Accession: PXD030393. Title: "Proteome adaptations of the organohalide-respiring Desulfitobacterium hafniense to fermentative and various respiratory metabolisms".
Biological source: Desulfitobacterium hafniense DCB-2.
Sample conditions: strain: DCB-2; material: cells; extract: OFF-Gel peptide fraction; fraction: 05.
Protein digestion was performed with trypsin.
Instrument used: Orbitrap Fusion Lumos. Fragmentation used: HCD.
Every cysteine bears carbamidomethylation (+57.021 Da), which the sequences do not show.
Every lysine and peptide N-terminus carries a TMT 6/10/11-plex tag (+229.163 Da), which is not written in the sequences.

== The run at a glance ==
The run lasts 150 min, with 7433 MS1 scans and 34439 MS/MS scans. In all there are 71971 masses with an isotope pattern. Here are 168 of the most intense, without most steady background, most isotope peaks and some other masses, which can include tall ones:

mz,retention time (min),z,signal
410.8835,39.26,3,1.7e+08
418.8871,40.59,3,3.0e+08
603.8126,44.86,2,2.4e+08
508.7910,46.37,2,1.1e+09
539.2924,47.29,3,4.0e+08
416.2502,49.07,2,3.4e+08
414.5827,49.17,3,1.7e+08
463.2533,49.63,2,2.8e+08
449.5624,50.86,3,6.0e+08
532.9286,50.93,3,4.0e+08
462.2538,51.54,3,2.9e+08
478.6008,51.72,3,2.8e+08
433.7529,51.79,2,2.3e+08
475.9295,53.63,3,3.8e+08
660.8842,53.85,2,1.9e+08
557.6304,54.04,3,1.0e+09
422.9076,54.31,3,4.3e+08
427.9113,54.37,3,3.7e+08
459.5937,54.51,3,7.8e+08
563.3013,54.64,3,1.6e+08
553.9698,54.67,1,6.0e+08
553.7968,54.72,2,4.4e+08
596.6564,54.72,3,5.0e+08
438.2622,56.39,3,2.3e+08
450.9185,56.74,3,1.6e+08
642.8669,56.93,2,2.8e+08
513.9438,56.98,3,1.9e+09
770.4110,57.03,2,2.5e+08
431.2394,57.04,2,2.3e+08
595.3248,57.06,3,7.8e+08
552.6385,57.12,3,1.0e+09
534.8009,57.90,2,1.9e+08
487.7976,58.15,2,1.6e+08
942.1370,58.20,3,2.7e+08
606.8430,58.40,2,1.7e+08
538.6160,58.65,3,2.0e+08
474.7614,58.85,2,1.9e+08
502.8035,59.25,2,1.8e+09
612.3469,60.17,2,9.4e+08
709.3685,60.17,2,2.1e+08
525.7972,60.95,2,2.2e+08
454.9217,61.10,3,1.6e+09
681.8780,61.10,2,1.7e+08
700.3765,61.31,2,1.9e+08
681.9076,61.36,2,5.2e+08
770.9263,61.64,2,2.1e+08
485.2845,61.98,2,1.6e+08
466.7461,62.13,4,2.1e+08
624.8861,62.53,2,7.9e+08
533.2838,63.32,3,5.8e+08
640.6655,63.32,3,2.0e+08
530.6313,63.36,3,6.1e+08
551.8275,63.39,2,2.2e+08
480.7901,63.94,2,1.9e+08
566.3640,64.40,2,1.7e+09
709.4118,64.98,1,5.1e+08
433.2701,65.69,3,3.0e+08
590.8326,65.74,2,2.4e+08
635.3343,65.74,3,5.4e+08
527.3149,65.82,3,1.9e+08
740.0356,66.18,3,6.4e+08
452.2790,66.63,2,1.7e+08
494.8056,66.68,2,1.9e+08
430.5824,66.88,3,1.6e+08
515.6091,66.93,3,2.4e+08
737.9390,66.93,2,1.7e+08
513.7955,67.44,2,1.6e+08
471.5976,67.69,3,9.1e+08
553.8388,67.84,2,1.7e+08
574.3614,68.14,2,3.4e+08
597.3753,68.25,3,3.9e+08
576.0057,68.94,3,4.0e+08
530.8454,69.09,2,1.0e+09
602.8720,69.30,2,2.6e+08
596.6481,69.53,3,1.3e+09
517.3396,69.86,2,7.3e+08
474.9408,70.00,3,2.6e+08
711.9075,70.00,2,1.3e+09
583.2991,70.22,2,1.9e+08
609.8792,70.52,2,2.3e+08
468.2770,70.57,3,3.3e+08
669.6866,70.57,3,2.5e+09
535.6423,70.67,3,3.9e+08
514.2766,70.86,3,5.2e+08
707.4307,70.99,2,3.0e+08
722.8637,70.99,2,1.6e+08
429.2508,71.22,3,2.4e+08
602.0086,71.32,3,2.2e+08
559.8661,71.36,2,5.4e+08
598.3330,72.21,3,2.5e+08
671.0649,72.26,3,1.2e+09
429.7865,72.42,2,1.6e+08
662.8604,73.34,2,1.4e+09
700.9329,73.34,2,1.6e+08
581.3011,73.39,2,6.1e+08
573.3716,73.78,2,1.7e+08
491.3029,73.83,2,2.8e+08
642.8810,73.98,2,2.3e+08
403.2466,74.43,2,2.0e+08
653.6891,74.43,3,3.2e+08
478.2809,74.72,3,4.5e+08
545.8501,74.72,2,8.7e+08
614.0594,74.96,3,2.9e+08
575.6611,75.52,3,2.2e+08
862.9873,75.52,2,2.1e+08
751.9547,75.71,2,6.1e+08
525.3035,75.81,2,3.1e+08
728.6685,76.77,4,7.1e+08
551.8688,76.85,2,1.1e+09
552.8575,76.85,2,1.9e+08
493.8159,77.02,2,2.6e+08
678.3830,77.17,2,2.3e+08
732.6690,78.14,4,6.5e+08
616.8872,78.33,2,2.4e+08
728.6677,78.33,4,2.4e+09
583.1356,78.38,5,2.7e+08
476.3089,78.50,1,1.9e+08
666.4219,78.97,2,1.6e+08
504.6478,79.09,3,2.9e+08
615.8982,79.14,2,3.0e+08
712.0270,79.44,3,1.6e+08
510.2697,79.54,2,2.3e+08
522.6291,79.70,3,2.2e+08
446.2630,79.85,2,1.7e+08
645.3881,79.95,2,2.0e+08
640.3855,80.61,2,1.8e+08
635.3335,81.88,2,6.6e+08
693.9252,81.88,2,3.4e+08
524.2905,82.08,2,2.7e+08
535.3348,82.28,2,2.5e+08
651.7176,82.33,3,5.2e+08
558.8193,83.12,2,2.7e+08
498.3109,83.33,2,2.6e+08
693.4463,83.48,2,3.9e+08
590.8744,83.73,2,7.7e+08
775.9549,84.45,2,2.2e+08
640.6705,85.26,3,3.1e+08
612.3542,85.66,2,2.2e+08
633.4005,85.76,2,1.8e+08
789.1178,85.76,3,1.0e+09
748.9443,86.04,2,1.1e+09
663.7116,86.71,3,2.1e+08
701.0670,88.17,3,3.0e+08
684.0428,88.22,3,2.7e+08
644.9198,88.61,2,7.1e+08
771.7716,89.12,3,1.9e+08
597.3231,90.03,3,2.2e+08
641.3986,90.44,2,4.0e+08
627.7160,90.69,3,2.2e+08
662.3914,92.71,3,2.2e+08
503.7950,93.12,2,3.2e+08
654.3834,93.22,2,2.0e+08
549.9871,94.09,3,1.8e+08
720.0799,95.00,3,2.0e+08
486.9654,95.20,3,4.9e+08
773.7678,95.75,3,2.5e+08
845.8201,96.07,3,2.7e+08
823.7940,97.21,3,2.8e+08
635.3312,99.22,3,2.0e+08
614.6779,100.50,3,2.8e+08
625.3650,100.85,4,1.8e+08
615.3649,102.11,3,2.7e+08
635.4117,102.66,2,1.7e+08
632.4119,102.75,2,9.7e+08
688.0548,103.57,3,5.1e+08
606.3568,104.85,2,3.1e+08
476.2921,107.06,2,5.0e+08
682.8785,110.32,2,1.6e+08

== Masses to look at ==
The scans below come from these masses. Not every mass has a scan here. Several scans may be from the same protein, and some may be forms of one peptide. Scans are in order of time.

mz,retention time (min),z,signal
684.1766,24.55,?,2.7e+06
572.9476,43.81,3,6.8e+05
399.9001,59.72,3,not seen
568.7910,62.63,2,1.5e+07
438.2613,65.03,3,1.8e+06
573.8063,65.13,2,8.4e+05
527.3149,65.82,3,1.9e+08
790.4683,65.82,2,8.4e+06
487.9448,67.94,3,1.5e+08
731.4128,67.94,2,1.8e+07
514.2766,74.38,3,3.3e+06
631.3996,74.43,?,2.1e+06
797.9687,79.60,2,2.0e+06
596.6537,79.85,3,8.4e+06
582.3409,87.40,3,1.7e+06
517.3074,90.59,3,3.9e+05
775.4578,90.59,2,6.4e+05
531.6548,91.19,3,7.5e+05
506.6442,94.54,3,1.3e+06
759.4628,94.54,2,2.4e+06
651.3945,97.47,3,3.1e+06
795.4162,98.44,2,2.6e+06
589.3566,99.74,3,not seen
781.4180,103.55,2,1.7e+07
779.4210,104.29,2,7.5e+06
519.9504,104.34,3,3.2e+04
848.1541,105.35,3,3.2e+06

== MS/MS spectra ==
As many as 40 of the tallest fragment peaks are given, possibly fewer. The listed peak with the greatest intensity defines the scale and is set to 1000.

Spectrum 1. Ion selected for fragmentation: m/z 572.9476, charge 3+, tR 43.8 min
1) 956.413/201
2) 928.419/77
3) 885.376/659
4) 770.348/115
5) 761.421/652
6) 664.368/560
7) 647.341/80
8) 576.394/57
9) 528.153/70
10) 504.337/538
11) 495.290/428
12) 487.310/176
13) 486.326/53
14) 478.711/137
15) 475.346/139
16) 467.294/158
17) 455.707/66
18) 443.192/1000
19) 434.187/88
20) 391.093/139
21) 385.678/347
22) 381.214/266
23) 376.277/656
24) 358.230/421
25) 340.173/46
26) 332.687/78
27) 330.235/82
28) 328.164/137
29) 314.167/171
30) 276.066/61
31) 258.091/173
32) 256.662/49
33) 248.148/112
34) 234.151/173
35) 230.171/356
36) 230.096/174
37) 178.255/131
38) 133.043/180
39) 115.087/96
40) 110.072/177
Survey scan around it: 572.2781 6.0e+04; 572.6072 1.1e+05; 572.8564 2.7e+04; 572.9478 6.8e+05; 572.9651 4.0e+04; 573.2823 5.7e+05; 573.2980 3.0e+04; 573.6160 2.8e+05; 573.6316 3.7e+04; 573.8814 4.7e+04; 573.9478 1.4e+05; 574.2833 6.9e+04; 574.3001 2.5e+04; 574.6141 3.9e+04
Annotated peaks: y1 +K at 376.277, y2 +Q at 504.337, y3 +C at 664.368, y3++ at 332.687, y4 +P at 761.421, y4++ at 381.214, b1 +Q at 358.230, b2 +H at 495.290, b2++ at 248.148, b3++ +C at 328.164, b4 +D at 770.348, b4++ at 385.678, b5 +D at 885.376, b5++ at 443.192, b6 +A at 956.413, b6++ at 478.711, y2-H2O at 486.326, y2-NH3 at 487.310, y3-NH3 at 647.341, b5-H2O++ at 434.187, a1 at 330.235, a2 at 467.294, a6 at 928.419, internal PC-CO at 230.096, internal PC at 258.091, internal CD at 276.066, internal CDD at 391.093, internal HCDD at 528.153, Imm-H at 110.072, Imm-C(cam) at 133.043, intact tag at 230.171
Assignment: QHCDDAPCQK 99%

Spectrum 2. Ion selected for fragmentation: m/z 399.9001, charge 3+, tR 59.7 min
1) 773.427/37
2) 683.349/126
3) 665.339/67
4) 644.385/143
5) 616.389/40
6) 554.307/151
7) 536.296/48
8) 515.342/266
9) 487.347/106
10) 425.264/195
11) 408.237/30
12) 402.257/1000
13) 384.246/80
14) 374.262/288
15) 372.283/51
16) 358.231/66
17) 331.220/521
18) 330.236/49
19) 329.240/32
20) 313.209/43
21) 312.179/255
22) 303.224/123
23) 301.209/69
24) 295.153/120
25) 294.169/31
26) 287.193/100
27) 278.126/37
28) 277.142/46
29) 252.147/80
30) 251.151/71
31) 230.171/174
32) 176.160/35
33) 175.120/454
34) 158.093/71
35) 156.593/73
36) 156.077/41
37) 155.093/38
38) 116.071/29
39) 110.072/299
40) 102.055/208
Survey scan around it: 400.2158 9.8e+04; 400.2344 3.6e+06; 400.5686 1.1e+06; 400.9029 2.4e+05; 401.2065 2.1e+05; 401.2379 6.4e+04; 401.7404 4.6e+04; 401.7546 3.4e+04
Annotated peaks: y1 +R at 175.120, y2 +H at 312.179, y2++ at 156.593, y3 +L at 425.264, y4 +E at 554.307, y5 +E at 683.349, b1 +T at 331.220, b2 +A at 402.257, b3 +I at 515.342, b4 +E at 644.385, b5 +E at 773.427, y1-NH3 at 158.093, y2-H2O at 294.169, y2-NH3 at 295.153, y3-NH3 at 408.237, y4-H2O at 536.296, y5-H2O at 665.339, b2-H2O at 384.246, a1 at 303.224, a2 at 374.262, a3 at 487.347, a4 at 616.389, internal LH at 251.151, Imm-E at 102.055, Imm-H at 110.072, intact tag at 230.171
Assignment: TAIEELHR 99%

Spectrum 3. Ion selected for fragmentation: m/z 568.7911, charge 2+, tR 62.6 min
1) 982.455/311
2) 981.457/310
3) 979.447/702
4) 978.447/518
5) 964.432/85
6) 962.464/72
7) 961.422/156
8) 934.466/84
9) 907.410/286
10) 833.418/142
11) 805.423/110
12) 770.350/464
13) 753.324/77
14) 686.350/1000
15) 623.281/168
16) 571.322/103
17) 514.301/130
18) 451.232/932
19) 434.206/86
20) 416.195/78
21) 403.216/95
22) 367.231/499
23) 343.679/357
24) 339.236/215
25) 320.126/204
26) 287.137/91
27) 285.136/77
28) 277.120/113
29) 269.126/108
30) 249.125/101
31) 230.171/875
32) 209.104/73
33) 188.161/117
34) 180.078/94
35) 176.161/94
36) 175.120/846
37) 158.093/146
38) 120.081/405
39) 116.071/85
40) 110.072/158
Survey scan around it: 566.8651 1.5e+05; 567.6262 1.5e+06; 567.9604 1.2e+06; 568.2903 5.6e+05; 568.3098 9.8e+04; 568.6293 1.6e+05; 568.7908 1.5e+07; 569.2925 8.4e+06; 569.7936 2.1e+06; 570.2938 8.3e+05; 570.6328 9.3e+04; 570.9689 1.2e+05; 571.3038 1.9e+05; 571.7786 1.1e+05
Annotated peaks: y1 +R at 175.120, y3 +FE at 451.232, y5 +GD at 623.281, y6 +F at 770.350, b1 +H at 367.231, b2 +F at 514.301, b3 +G at 571.322, b4 +D at 686.350, b4++ at 343.679, b5 +F at 833.418, b6 +E at 962.464, y1-NH3 at 158.093, y2-NH3 at 287.137, y3-NH3 at 434.206, y6-NH3 at 753.324, a1 at 339.236, a5 at 805.423, a6 at 934.466, internal FE-CO at 249.125, internal FE at 277.120, internal FGD at 320.126, Imm-H at 110.072, Imm-F at 120.081, intact tag at 230.171
Assignment: HFGDFER 99%

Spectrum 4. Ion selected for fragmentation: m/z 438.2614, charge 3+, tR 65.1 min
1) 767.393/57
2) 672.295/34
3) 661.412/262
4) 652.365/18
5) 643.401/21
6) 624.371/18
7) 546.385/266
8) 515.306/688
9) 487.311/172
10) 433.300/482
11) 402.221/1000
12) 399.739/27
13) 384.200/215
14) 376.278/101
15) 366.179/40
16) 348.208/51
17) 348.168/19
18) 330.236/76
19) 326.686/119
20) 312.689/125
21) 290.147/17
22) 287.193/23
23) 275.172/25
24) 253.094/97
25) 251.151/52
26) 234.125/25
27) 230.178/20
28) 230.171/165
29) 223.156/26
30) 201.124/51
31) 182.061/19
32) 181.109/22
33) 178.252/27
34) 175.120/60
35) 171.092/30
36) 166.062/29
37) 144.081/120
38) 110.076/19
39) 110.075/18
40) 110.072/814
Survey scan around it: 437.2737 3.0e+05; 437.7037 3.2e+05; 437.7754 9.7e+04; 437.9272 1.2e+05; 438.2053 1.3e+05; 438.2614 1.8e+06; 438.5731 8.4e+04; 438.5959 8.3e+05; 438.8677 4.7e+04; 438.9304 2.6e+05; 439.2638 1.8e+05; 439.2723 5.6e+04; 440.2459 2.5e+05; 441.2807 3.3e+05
Annotated peaks: y1 +K at 376.278, y2 +G at 433.300, y3 +L at 546.385, y4 +D at 661.412, y5++ +H at 399.739, b1 +G at 287.193, b2 +D at 402.221, b3 +I at 515.306, b4 +H at 652.365, b4++ at 326.686, b5 +D at 767.393, b5++ at 384.200, y4-H2O at 643.401, a3 at 487.311, a4 at 624.371, internal IH-CO at 223.156, internal IH at 251.151, internal HD at 253.094, internal DIH at 366.179, Imm-H at 110.072, intact tag at 230.171
Assignment: GDIHDLGK 45% or GDLHDIGK 25% or GDIHDIGK 25%
Mass alone cannot separate the I and L versions.

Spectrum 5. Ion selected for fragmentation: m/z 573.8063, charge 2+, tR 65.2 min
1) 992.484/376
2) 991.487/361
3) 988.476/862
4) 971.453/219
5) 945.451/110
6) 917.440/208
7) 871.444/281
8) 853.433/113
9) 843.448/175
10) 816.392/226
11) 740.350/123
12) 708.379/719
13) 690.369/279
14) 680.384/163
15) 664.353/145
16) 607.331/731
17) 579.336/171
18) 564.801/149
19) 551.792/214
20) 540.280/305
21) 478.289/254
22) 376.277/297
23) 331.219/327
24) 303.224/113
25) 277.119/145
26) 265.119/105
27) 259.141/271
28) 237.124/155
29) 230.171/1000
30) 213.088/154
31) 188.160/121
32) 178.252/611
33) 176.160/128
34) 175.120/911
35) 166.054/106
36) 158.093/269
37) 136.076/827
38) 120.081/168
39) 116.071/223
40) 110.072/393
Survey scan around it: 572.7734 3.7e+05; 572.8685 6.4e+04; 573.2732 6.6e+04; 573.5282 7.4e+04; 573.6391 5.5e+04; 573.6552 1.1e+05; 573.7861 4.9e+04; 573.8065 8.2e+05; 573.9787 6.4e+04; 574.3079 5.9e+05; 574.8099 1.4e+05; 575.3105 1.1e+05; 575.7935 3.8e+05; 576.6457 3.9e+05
Annotated peaks: y1 +R at 175.120, y4 +TYT at 540.280, y6 +FE at 816.392, b1 +T at 331.219, b2 +F at 478.289, b3 +E at 607.331, b4 +T at 708.379, b5 +Y at 871.444, y1-NH3 at 158.093, y2-NH3 at 259.141, b4-H2O at 690.369, b5-H2O at 853.433, a1 at 303.224, a3 at 579.336, a4 at 680.384, a5 at 843.448, parent-H2O++ at 564.801, internal TY-CO at 237.124, internal TY at 265.119, internal FE at 277.119, Imm-F at 120.081, Imm-Y at 136.076, intact tag at 230.171
Assignment: TFETYTR 99%

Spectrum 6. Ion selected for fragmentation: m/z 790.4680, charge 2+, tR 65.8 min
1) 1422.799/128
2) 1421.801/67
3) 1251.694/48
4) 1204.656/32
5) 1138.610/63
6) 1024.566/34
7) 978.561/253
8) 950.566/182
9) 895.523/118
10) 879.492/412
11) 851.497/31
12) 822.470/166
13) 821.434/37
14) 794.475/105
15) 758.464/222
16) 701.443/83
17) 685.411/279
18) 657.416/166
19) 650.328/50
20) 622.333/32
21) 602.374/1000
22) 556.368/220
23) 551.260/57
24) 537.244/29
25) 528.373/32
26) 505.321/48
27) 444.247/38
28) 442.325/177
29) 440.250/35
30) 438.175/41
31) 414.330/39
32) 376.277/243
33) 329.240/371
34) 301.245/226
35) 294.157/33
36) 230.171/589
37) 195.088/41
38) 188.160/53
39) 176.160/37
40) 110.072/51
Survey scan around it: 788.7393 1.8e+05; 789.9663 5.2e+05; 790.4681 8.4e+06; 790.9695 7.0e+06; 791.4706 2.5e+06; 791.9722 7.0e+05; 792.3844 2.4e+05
Annotated peaks: y1 +K at 376.277, y2 +E at 505.321, y3 +P at 602.374, y4 +V at 701.443, y5 +G at 758.464, y6 +H at 895.523, y7 +E at 1024.566, y8 +N at 1138.610, y9 +I at 1251.694, b1 +V at 329.240, b2 +I at 442.325, b3 +N at 556.368, b4 +E at 685.411, b5 +H at 822.470, b6 +G at 879.492, b6++ at 440.250, b7 +V at 978.561, b9 +PE at 1204.656, a1 at 301.245, a2 at 414.330, a3 at 528.373, a4 at 657.416, a5 at 794.475, a6 at 851.497, a7 at 950.566, internal HG at 195.088, internal HGV at 294.157, internal NEHG at 438.175, Imm-H at 110.072, intact tag at 230.171
Assignment: VINEHGVPEK 99%

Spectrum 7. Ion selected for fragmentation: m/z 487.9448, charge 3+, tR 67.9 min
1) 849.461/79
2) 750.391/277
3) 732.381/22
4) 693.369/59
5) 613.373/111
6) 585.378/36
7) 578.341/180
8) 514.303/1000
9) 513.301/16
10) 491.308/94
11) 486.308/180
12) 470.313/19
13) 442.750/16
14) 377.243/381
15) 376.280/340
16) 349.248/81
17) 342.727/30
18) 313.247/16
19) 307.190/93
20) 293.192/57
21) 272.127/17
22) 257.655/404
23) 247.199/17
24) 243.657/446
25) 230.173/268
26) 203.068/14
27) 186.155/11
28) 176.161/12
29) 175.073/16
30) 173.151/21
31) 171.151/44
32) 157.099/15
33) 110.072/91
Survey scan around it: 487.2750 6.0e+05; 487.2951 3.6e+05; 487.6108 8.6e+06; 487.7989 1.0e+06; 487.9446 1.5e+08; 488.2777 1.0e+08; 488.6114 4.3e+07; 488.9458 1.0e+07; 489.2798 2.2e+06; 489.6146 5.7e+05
Annotated peaks: y1 +K at 376.280, y2 +D at 491.308, y3 +S at 578.341, y4 +D at 693.369, y5 +G at 750.391, y6 +V at 849.461, b1 +F at 377.243, b2 +H at 514.303, b2++ at 257.655, b3 +V at 613.373, b3++ at 307.190, b6++ +VGD at 442.750, y5-H2O at 732.381, a1 at 349.248, a2 at 486.308, a3 at 585.378, internal VG at 157.099, internal DS-CO at 175.073, internal DS at 203.068, internal VGD at 272.127, Imm-H at 110.072, intact tag at 230.173
Assignment: FHVVGDSDK 99%

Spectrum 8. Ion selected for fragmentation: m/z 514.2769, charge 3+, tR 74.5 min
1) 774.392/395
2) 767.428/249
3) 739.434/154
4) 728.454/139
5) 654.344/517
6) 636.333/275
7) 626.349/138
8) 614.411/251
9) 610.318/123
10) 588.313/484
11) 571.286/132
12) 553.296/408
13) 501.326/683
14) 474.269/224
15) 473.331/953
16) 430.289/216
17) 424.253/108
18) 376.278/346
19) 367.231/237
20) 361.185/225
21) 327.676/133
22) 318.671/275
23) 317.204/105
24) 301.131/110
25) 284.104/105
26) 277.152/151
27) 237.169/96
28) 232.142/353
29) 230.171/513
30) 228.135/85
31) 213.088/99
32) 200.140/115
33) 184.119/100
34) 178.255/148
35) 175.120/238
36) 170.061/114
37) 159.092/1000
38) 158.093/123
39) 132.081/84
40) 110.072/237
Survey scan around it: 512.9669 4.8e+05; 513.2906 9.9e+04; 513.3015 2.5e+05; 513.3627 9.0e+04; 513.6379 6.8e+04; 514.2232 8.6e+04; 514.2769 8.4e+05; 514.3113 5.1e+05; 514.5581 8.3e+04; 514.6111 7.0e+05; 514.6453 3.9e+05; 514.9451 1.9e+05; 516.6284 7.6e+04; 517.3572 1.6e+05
Annotated peaks: y1 +R at 175.120, y2 +G at 232.142, y3 +E at 361.185, y4 +I at 474.269, y5 +N at 588.313, y6 +W at 774.392, b1 +H at 367.231, b1++ at 184.119, b2 +G at 424.253, b3 +E at 553.296, b3++ at 277.152, b4 +T at 654.344, b4++ at 327.676, b5 +L at 767.428, y1-NH3 at 158.093, y5-NH3 at 571.286, b4-H2O at 636.333, b4-H2O++ at 318.671, a4 at 626.349, a5 at 739.434, internal NI-CO at 200.140, internal NI at 228.135, internal WN at 301.131, Imm-H at 110.072, Imm-W at 159.092, intact tag at 230.171
Assignment: HGETLWNIEGR 99%

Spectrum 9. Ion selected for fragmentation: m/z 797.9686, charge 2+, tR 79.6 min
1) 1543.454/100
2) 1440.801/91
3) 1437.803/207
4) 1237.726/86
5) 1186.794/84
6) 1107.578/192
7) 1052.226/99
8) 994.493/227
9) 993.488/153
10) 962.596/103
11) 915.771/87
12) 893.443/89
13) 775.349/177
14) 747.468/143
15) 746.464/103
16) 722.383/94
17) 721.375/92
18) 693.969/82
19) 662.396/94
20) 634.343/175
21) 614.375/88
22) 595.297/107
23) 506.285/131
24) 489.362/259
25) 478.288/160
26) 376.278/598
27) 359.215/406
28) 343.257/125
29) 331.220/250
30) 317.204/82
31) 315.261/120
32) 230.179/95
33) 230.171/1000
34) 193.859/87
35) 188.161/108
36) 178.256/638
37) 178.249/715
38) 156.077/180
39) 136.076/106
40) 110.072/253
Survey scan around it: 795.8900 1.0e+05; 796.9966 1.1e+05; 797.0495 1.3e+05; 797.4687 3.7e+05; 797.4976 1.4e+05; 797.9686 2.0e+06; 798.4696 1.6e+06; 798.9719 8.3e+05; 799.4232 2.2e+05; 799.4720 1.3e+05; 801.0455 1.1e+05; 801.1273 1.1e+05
Annotated peaks: y1 +K at 376.278, y2 +I at 489.362, b1 +E at 359.215, b2 +F at 506.285, b3 +Q at 634.343, b4 +S at 721.375, b7 +GNT at 993.488, a1 at 331.220, a2 at 478.288, intact tag at 230.171
Assignment: EFQSGNTIIK 99%

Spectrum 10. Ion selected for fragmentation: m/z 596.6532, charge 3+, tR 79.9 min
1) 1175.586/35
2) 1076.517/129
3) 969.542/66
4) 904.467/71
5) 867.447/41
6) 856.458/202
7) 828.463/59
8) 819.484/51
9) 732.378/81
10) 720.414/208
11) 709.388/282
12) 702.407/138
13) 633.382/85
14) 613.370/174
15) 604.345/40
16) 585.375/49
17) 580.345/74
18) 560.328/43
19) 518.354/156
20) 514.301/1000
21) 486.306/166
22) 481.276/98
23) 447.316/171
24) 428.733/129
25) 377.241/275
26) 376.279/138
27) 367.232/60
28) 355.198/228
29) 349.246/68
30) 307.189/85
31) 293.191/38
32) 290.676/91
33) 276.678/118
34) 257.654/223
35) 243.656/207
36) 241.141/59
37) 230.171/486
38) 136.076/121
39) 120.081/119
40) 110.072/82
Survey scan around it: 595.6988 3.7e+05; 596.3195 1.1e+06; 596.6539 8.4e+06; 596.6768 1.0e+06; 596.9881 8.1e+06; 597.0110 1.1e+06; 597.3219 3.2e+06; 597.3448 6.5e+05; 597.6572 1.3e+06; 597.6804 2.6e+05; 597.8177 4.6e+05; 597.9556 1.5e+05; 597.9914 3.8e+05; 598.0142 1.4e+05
Against scan 7, this peptide measures about 326.13 Da heavier. Shared peaks include that scan's b1, b2, b2++, b3 and b3++. Shifted by that mass: that scan's y1 to 702.407 (y3 here), y3 to 904.467 (y5 here), y5 to 1076.517 (y7 here), y6 to 1175.586 (y8 here).
Annotated peaks: y3 +KYY at 702.407, y5 +SD at 904.467, y7 +GD at 1076.517, y8 +V at 1175.586, b1 +F at 377.241, b2 +H at 514.301, b2++ at 257.654, b3 +V at 613.370, b3++ at 307.189, a1 at 349.246, a2 at 486.306, a3 at 585.375, internal SDK at 560.328, Imm-H at 110.072, Imm-F at 120.081, Imm-Y at 136.076, intact tag at 230.171
Assignment: FHVVGDSDKYY 99%

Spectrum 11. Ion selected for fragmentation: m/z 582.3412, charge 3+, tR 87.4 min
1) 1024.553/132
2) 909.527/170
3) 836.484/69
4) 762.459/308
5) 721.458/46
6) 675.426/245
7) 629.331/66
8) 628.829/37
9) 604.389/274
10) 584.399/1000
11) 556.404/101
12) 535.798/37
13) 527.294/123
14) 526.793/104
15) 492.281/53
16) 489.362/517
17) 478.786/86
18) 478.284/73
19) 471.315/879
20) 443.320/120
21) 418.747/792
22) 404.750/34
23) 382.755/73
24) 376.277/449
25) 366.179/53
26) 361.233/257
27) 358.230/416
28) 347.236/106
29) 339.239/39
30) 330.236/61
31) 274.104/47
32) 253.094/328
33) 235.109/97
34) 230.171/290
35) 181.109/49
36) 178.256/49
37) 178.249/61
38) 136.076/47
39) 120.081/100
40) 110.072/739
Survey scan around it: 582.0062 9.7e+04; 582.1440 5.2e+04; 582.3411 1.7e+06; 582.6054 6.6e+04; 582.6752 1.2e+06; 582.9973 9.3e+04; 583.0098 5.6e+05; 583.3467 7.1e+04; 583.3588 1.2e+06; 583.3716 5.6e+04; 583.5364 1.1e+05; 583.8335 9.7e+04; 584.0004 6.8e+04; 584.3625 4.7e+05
Annotated peaks: y1 +K at 376.277, y2 +I at 489.362, y3 +D at 604.389, y4 +A at 675.426, y5 +S at 762.459, y6 +F at 909.527, y7 +D at 1024.553, b1 +Q at 358.230, b2 +I at 471.315, b3 +I at 584.399, b4 +H at 721.458, b4++ at 361.233, b5 +D at 836.484, b5++ at 418.747, b6++ +F at 492.281, b7++ +S at 535.798, b9++ +AD at 628.829, b7-H2O++ at 526.793, a1 at 330.236, a2 at 443.320, a3 at 556.404, internal FS at 235.109, internal HD at 253.094, internal SAD at 274.104, internal IHD at 366.179, Imm-H at 110.072, Imm-F at 120.081, intact tag at 230.171, b7-H2O++ isotope at 527.294
Assignment: QIIHDFSADIK 99%

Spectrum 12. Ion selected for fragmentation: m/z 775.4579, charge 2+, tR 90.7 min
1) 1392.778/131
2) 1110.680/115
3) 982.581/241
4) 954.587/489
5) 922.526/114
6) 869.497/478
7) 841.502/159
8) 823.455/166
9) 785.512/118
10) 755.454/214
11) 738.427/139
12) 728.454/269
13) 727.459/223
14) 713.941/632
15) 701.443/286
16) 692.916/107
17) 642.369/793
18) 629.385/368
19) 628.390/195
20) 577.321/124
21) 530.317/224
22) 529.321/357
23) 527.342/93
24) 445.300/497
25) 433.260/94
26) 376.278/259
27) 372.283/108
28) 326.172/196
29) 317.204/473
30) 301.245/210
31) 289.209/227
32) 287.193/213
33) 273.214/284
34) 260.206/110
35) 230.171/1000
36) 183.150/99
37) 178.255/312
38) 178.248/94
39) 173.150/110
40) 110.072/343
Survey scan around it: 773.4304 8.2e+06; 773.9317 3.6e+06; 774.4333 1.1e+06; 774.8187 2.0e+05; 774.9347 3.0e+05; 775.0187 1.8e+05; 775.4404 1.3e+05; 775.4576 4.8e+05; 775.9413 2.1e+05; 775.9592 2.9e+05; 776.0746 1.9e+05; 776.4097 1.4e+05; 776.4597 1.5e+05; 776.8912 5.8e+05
Annotated peaks: y1 +K at 376.278, y5 at 823.455, y6 +V at 922.526, b1 +G at 287.193, b3 +IE at 529.321, b4 +V at 628.390, b5 +V at 727.459, y2-NH3 at 577.321, a2 at 372.283, intact tag at 230.171
Assignment: GIEVVGTAW[Dioxidation]K 85%

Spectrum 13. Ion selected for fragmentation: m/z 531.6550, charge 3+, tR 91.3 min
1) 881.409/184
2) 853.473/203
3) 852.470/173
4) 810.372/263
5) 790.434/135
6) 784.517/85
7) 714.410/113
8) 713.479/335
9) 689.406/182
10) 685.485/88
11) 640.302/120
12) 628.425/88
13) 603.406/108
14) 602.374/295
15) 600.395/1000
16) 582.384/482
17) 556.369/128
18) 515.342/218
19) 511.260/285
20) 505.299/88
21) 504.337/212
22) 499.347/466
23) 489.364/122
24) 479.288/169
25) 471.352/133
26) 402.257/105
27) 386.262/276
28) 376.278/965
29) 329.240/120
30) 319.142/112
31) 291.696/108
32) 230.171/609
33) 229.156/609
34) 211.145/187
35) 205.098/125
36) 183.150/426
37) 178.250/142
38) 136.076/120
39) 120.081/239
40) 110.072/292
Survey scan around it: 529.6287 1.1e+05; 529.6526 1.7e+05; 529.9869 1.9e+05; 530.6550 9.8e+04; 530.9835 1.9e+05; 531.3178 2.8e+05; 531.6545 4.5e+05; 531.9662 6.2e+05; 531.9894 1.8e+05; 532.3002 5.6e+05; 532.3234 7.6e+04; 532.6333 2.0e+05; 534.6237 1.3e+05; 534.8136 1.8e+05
Annotated peaks: y1 +K at 376.278, y2 +Q at 504.337, y3 +V at 603.406, b2 +FQ at 505.299, b5 +LGD at 790.434, y7-H2O++ at 479.288, Imm-F at 120.081, intact tag at 230.171
Assignment: FQLGDTVVQK 80%

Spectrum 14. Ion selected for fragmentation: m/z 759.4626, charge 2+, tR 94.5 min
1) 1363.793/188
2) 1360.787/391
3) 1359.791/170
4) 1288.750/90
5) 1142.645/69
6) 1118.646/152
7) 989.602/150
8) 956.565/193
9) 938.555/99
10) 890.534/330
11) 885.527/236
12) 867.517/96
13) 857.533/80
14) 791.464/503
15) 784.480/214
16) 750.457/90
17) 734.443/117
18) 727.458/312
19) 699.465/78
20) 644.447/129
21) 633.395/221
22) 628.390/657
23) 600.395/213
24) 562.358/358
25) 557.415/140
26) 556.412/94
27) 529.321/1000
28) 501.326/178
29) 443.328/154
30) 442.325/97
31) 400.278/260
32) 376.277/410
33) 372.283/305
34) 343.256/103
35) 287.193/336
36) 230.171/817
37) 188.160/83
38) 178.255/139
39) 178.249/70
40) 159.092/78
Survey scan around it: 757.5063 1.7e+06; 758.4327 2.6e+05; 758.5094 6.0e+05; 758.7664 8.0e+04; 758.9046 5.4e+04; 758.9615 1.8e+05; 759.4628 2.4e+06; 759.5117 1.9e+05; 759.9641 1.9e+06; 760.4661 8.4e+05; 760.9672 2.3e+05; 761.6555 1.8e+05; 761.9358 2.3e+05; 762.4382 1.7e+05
Against scan 12, the neutral mass is about 31.99 Da lighter. Shared peaks include scan 12's b1, b3, b4, b5 and y1. Shifted by that mass: that scan's y5 to 791.464, y6 to 890.534.
Annotated peaks: y1 +K at 376.277, y2 +W at 562.358, y3 +A at 633.395, y4 +T at 734.443, y5 +G at 791.464, y6 +V at 890.534, y7 +V at 989.602, y8 +E at 1118.646, b1 +G at 287.193, b2 +I at 400.278, b3 +E at 529.321, b4 +V at 628.390, b5 +V at 727.458, b6 +G at 784.480, b7 +T at 885.527, b8 +A at 956.565, b9 +W at 1142.645, b7-H2O at 867.517, b8-H2O at 938.555, a2 at 372.283, a3 at 501.326, a4 at 600.395, a5 at 699.465, a7 at 857.533, parent-H2O++ at 750.457, Imm-W at 159.092, intact tag at 230.171
Assignment: GIEVVGTAWK 99%

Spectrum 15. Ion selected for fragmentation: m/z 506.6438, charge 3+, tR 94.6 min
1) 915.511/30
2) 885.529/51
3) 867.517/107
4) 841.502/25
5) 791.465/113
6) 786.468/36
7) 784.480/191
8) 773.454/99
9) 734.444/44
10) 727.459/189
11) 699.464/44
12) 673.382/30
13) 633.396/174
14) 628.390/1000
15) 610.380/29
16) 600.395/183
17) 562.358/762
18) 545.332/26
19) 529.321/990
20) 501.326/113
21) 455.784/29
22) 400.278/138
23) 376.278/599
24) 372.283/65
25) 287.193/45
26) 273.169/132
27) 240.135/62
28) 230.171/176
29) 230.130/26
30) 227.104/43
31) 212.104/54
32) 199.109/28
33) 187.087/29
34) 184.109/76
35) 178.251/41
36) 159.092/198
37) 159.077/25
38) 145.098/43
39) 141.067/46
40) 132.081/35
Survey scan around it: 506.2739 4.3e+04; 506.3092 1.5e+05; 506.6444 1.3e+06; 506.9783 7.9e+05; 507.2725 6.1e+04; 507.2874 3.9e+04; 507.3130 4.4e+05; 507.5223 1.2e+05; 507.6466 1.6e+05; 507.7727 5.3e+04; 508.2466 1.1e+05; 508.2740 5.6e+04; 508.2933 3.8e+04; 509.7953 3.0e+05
Same neutral mass as scan 14, at another charge and at about the same time. The peaks in common include that scan's b5, b6, b7, y1, y2, y3, y4 and y5.
Annotated peaks: y1 +K at 376.278, y2 +W at 562.358, y3 +A at 633.396, y4 +T at 734.444, y5 +G at 791.465, b1 +G at 287.193, b2 +I at 400.278, b3 +E at 529.321, b4 +V at 628.390, b5 +V at 727.459, b6 +G at 784.480, b7 +T at 885.529, y2-NH3 at 545.332, y2-NH3++ at 273.169, y5-H2O at 773.454, b4-H2O at 610.380, b7-H2O at 867.517, a2 at 372.283, a3 at 501.326, a4 at 600.395, a5 at 699.464, internal GT-H2O at 141.067, internal GT at 159.077, Imm-W at 159.092, intact tag at 230.171
Assignment: GIEVVGTAWK 99%

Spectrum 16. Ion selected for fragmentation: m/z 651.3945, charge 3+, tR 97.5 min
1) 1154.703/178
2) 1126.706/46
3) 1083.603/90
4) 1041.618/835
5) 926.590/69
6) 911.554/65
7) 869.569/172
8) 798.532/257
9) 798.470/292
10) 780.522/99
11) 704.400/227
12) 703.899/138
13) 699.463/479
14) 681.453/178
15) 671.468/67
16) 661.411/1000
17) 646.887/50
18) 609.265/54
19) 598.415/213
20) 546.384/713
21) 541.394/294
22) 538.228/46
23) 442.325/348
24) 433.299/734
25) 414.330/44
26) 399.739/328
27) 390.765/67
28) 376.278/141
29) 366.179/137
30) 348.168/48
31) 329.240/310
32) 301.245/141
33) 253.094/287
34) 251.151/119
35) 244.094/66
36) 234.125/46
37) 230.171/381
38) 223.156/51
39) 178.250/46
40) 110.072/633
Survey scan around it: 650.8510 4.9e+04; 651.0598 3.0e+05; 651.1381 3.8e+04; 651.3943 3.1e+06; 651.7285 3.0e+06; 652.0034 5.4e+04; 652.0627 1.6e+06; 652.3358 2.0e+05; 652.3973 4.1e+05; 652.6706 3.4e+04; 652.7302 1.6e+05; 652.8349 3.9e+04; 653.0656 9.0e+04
Annotated peaks: y1 +K at 376.278, y2 +G at 433.299, y3 +I at 546.384, y4 +D at 661.411, y5 +H at 798.470, y5++ at 399.739, y6 +L at 911.554, y8 +GD at 1083.603, b1 +V at 329.240, b2 +I at 442.325, b3 +V at 541.394, b4 +G at 598.415, b5 +T at 699.463, b6 +V at 798.532, b7 +A at 869.569, b8 +G at 926.590, b9 +D at 1041.618, b10 +L at 1154.703, b12++ +HD at 703.899, b5-H2O at 681.453, b6-H2O at 780.522, a1 at 301.245, a2 at 414.330, a5 at 671.468, a10 at 1126.706, internal LH-CO at 223.156, internal AGD at 244.094, internal LH at 251.151, internal HD at 253.094, internal DLH at 366.179, Imm-H at 110.072, intact tag at 230.171, b12++ isotope at 704.400
Assignment: VIVGTVAGDLHDIGK 99%

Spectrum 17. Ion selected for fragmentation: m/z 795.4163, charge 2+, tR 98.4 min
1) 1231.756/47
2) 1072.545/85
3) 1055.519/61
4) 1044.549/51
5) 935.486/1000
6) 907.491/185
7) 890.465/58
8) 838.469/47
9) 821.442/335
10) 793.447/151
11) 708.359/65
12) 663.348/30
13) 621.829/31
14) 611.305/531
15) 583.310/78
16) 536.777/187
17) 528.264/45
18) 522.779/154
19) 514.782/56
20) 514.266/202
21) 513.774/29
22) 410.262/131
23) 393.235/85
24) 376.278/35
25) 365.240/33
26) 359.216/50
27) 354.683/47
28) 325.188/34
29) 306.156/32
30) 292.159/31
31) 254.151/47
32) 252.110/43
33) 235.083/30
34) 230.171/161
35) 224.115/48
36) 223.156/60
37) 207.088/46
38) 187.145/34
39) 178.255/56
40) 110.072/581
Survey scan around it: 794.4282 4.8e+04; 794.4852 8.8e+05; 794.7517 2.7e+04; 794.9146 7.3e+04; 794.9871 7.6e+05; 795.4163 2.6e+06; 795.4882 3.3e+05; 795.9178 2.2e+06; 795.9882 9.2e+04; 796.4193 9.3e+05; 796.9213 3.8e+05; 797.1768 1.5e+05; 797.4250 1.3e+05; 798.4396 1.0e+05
Annotated peaks: b1 +Y at 393.235, b2 +W[Dioxidation] at 611.305, b3 +P at 708.359, b4 +L at 821.442, b5 +N at 935.486, b6 +H at 1072.545, b6++ at 536.777, b8++ +IG at 621.829, b6-NH3 at 1055.519, b6-NH3++ at 528.264, b9-H2O++ at 663.348, a1 at 365.240, a2 at 583.310, a4 at 793.447, a5 at 907.491, a6 at 1044.549, internal NH-CO at 224.115, internal NH at 252.110, internal PLN at 325.188, Imm-H at 110.072, intact tag at 230.171
Assignment: YW[Dioxidation]PLNHIGTID 90%

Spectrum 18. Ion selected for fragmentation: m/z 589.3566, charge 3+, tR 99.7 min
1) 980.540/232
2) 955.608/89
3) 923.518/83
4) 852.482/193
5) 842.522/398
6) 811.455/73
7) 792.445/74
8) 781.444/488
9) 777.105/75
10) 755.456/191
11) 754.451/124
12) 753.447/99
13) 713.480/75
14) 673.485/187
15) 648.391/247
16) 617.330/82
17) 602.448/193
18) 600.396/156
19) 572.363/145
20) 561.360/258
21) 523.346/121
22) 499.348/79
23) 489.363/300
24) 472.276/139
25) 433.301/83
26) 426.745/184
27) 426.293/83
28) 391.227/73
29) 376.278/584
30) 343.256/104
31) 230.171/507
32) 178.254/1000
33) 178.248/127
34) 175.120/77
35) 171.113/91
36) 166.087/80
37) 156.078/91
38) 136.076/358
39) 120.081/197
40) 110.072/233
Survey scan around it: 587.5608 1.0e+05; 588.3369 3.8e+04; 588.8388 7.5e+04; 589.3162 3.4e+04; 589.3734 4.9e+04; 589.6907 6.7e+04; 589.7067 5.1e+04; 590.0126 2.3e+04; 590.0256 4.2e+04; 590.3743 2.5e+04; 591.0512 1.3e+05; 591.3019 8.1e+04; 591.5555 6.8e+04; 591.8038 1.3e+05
Annotated peaks: y1 +K at 376.278, y3 +GQ at 561.360, y4 +S at 648.391, y5 +Y at 811.455, b1 +I at 343.256, b4 +VTG at 600.396, b5 +L at 713.480, b6 +E at 842.522, b7 +L at 955.608, Imm-Y at 136.076, intact tag at 230.171
Assignment: IVTGLELYSGQK 98%

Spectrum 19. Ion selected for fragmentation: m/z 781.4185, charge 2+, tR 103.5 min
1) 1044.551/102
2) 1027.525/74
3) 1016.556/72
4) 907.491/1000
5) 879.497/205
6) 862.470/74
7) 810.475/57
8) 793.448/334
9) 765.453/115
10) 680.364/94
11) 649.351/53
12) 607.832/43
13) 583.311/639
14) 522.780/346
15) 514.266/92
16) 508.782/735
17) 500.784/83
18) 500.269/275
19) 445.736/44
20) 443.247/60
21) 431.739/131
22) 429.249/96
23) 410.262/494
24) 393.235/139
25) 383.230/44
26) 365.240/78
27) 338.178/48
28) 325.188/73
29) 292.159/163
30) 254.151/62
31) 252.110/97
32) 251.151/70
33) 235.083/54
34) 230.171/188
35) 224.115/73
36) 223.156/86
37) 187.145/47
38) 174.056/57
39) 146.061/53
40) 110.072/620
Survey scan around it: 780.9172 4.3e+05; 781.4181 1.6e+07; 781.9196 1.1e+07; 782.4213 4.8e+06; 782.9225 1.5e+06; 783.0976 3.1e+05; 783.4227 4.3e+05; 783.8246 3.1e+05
Compared with scan 17, this peptide measures about 28.00 Da lighter. Recurring here: that scan's b1. Shifted by that mass: that scan's b2 to 583.311, b3 to 680.364, b4 to 793.448, b5 to 907.491, b6 to 1044.551.
Annotated peaks: b1 +Y at 393.235, b2 +W[Trp->Kynurenin] at 583.311, b3 +P at 680.364, b4 +L at 793.448, b5 +N at 907.491, b6 +H at 1044.551, b6++ at 522.780, b8++ +IG at 607.832, y5-H2O at 500.269, b6-NH3 at 1027.525, b6-NH3++ at 514.266, b9-H2O++ at 649.351, a1 at 365.240, a4 at 765.453, a5 at 879.497, a6 at 1016.556, internal HI-CO at 223.156, internal NH-CO at 224.115, internal HI at 251.151, internal NH at 252.110, internal PLN at 325.188, Imm-H at 110.072, intact tag at 230.171
Assignment: YW[Trp->Kynurenin]PLNHIGTID 90%

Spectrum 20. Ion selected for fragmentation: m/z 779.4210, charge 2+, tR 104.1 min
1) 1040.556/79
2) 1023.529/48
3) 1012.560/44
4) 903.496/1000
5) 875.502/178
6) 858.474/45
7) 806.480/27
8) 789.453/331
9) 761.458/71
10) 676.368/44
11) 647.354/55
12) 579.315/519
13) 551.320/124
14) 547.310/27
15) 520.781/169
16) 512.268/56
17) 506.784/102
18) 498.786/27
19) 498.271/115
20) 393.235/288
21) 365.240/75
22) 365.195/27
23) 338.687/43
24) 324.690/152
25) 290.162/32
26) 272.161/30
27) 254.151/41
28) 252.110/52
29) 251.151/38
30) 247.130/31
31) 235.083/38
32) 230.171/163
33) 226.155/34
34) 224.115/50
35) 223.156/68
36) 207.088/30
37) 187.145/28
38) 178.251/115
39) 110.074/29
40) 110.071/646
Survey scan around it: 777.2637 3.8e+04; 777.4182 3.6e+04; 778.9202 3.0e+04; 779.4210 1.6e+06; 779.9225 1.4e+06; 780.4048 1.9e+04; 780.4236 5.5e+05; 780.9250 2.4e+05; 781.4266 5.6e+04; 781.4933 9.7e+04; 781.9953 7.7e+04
Relative to scan 19, the neutral mass is about 3.99 Da lighter. Recurring here: that scan's b1. Shifted by that mass: that scan's b2 to 579.315, b3 to 676.368, b4 to 789.453, b5 to 903.496, b6 to 1040.556.
Annotated peaks: y2 +ID at 247.130, b1 +Y at 393.235, b2 +W at 579.315, b3 +P at 676.368, b4 +L at 789.453, b5 +N at 903.496, b6 +H at 1040.556, b6++ at 520.781, b6-NH3 at 1023.529, b6-NH3++ at 512.268, b9-H2O++ at 647.354, a1 at 365.240, a2 at 551.320, a4 at 761.458, a5 at 875.502, a6 at 1012.560, internal HI-CO at 223.156, internal NH-CO at 224.115, internal HI at 251.151, internal NH at 252.110, internal IGT-H2O at 254.151, internal IGT at 272.161, internal LNH at 365.195, Imm-H at 110.071, intact tag at 230.171
Assignment: YWPLNHIGTID 99%

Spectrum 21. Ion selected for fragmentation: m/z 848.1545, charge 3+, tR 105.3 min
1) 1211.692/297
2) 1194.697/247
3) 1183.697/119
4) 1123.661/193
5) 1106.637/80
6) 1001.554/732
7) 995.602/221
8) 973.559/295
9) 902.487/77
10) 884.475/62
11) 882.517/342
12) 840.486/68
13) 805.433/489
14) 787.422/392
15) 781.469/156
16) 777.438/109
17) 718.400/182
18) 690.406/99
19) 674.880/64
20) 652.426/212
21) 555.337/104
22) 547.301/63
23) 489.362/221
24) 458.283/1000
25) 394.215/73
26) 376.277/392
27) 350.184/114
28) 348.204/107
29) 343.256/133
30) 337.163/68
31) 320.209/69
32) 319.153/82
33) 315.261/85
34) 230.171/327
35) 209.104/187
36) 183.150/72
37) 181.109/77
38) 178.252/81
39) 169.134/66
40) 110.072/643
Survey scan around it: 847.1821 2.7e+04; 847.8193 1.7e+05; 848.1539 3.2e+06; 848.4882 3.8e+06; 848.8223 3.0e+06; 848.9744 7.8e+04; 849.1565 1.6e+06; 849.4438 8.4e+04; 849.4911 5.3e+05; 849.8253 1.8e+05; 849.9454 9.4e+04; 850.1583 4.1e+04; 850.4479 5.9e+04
Annotated peaks: y1 +K at 376.277, y2 +I at 489.362, y3 +Y at 652.426, y4 +E at 781.469, y5 +T at 882.517, y6 +L at 995.602, y7 +Q at 1123.661, y8 +A at 1194.697, b1 +L at 343.256, b2 +D at 458.283, b3 +P at 555.337, b4 +Y at 718.400, b5 +S at 805.433, b6 +P at 902.487, b7 +V at 1001.554, b9 +PL at 1211.692, b10++ +H at 674.880, y7-NH3 at 1106.637, b5-H2O at 787.422, b6-H2O at 884.475, a1 at 315.261, a4 at 690.406, a5 at 777.438, a7 at 973.559, a9 at 1183.697, internal HA-CO at 181.109, internal HA at 209.104, internal HAQ at 337.163, internal PLH at 348.204, internal PLHAQ at 547.301, Imm-H at 110.072, intact tag at 230.171
Assignment: LDPYSPVPLHAQLTEYIK 99%

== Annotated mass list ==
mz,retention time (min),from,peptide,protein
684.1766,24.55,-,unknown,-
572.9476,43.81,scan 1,QHCDDAPCQK,4Fe-4S ferredoxin iron-sulfur binding domain protein (B8FP37)
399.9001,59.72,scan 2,TAIEELHR,ATPase (B8FR21)
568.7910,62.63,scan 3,HFGDFER,Signal peptidase I (B8FWD6)
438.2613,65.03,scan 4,GDIHDLGK (I or L uncertain),DSY3155
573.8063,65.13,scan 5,TFETYTR,Phospho-2-dehydro-3-deoxyheptonate aldolase (B8FPI0)
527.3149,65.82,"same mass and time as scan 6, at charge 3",VINEHGVPEK,4Fe-4S ferredoxin iron-sulfur binding domain protein (B8FP37)
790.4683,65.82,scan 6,VINEHGVPEK,4Fe-4S ferredoxin iron-sulfur binding domain protein (B8FP37)
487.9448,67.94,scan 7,FHVVGDSDK,Uncharacterized protein (B8G0P4)
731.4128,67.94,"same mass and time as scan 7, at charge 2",FHVVGDSDK,Uncharacterized protein (B8G0P4)
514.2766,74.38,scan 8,HGETLWNIEGR,Phosphoglycerate mutase (B8FYT9)
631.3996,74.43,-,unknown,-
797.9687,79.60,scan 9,EFQSGNTIIK,Phospho-2-dehydro-3-deoxyheptonate aldolase (B8FPI0)
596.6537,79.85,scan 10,FHVVGDSDKYY,Uncharacterized protein (B8G0P4)
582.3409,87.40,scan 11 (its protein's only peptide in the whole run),QIIHDFSADIK,ABC transporter related (B8FRD7) (rests on one peptide)
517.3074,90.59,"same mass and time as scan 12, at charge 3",GIEVVGTAW[Dioxidation]K,DSY3155
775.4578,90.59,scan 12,GIEVVGTAW[Dioxidation]K,DSY3155
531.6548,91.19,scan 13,FQLGDTVVQK (uncertain),"Glycosyl transferase group 1 (B8FWJ9), if the peptide is right"
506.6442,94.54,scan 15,GIEVVGTAWK,DSY3155
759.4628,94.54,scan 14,GIEVVGTAWK,DSY3155
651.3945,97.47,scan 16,VIVGTVAGDLHDIGK,a variant or close relative of DSY3155
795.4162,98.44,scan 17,YW[Dioxidation]PLNHIGTID,Signal peptidase I (B8FWD6)
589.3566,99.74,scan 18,IVTGLELYSGQK,ATPase (B8FR21)
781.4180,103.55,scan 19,YW[Trp->Kynurenin]PLNHIGTID,Signal peptidase I (B8FWD6)
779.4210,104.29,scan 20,YWPLNHIGTID,Signal peptidase I (B8FWD6)
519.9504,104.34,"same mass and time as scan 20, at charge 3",YWPLNHIGTID,Signal peptidase I (B8FWD6)
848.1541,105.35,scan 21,LDPYSPVPLHAQLTEYIK,"Transcriptional regulator, GntR family (B8FXN5)"

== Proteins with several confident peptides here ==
- Scans 1 and 6: 2 peptides of 4Fe-4S ferredoxin iron-sulfur binding domain protein (Dhaf_1510, B8FP37). These scans cover residues 59-68 and 106-115 of its 182 residues.
- Scans 2 and 18: 2 peptides of ATPase (Dhaf_3692, B8FR21). These scans cover residues 4-11 and 70-81 of its 437 residues.
- Scans 3, 17, 19 and 20: 2 peptides of Signal peptidase I (Dhaf_2722, B8FWD6). These scans cover residues 74-80 and 179-189 of its 189 residues.
- Scans 4, 12, 14, 15 and 16: 3 peptides of Corrinoid protein DSY3155 (DSY3155, Q24SP8) or of its close relatives.
- Scans 5 and 9: 2 peptides of Phospho-2-dehydro-3-deoxyheptonate aldolase (Dhaf_3394, B8FPI0). These scans cover residues 75-84 and 241-247 of its 342 residues.
- Scans 7 and 10: 2 peptides of Uncharacterized protein (Dhaf_0245, B8G0P4). These scans cover residues 46-56 of its 149 residues.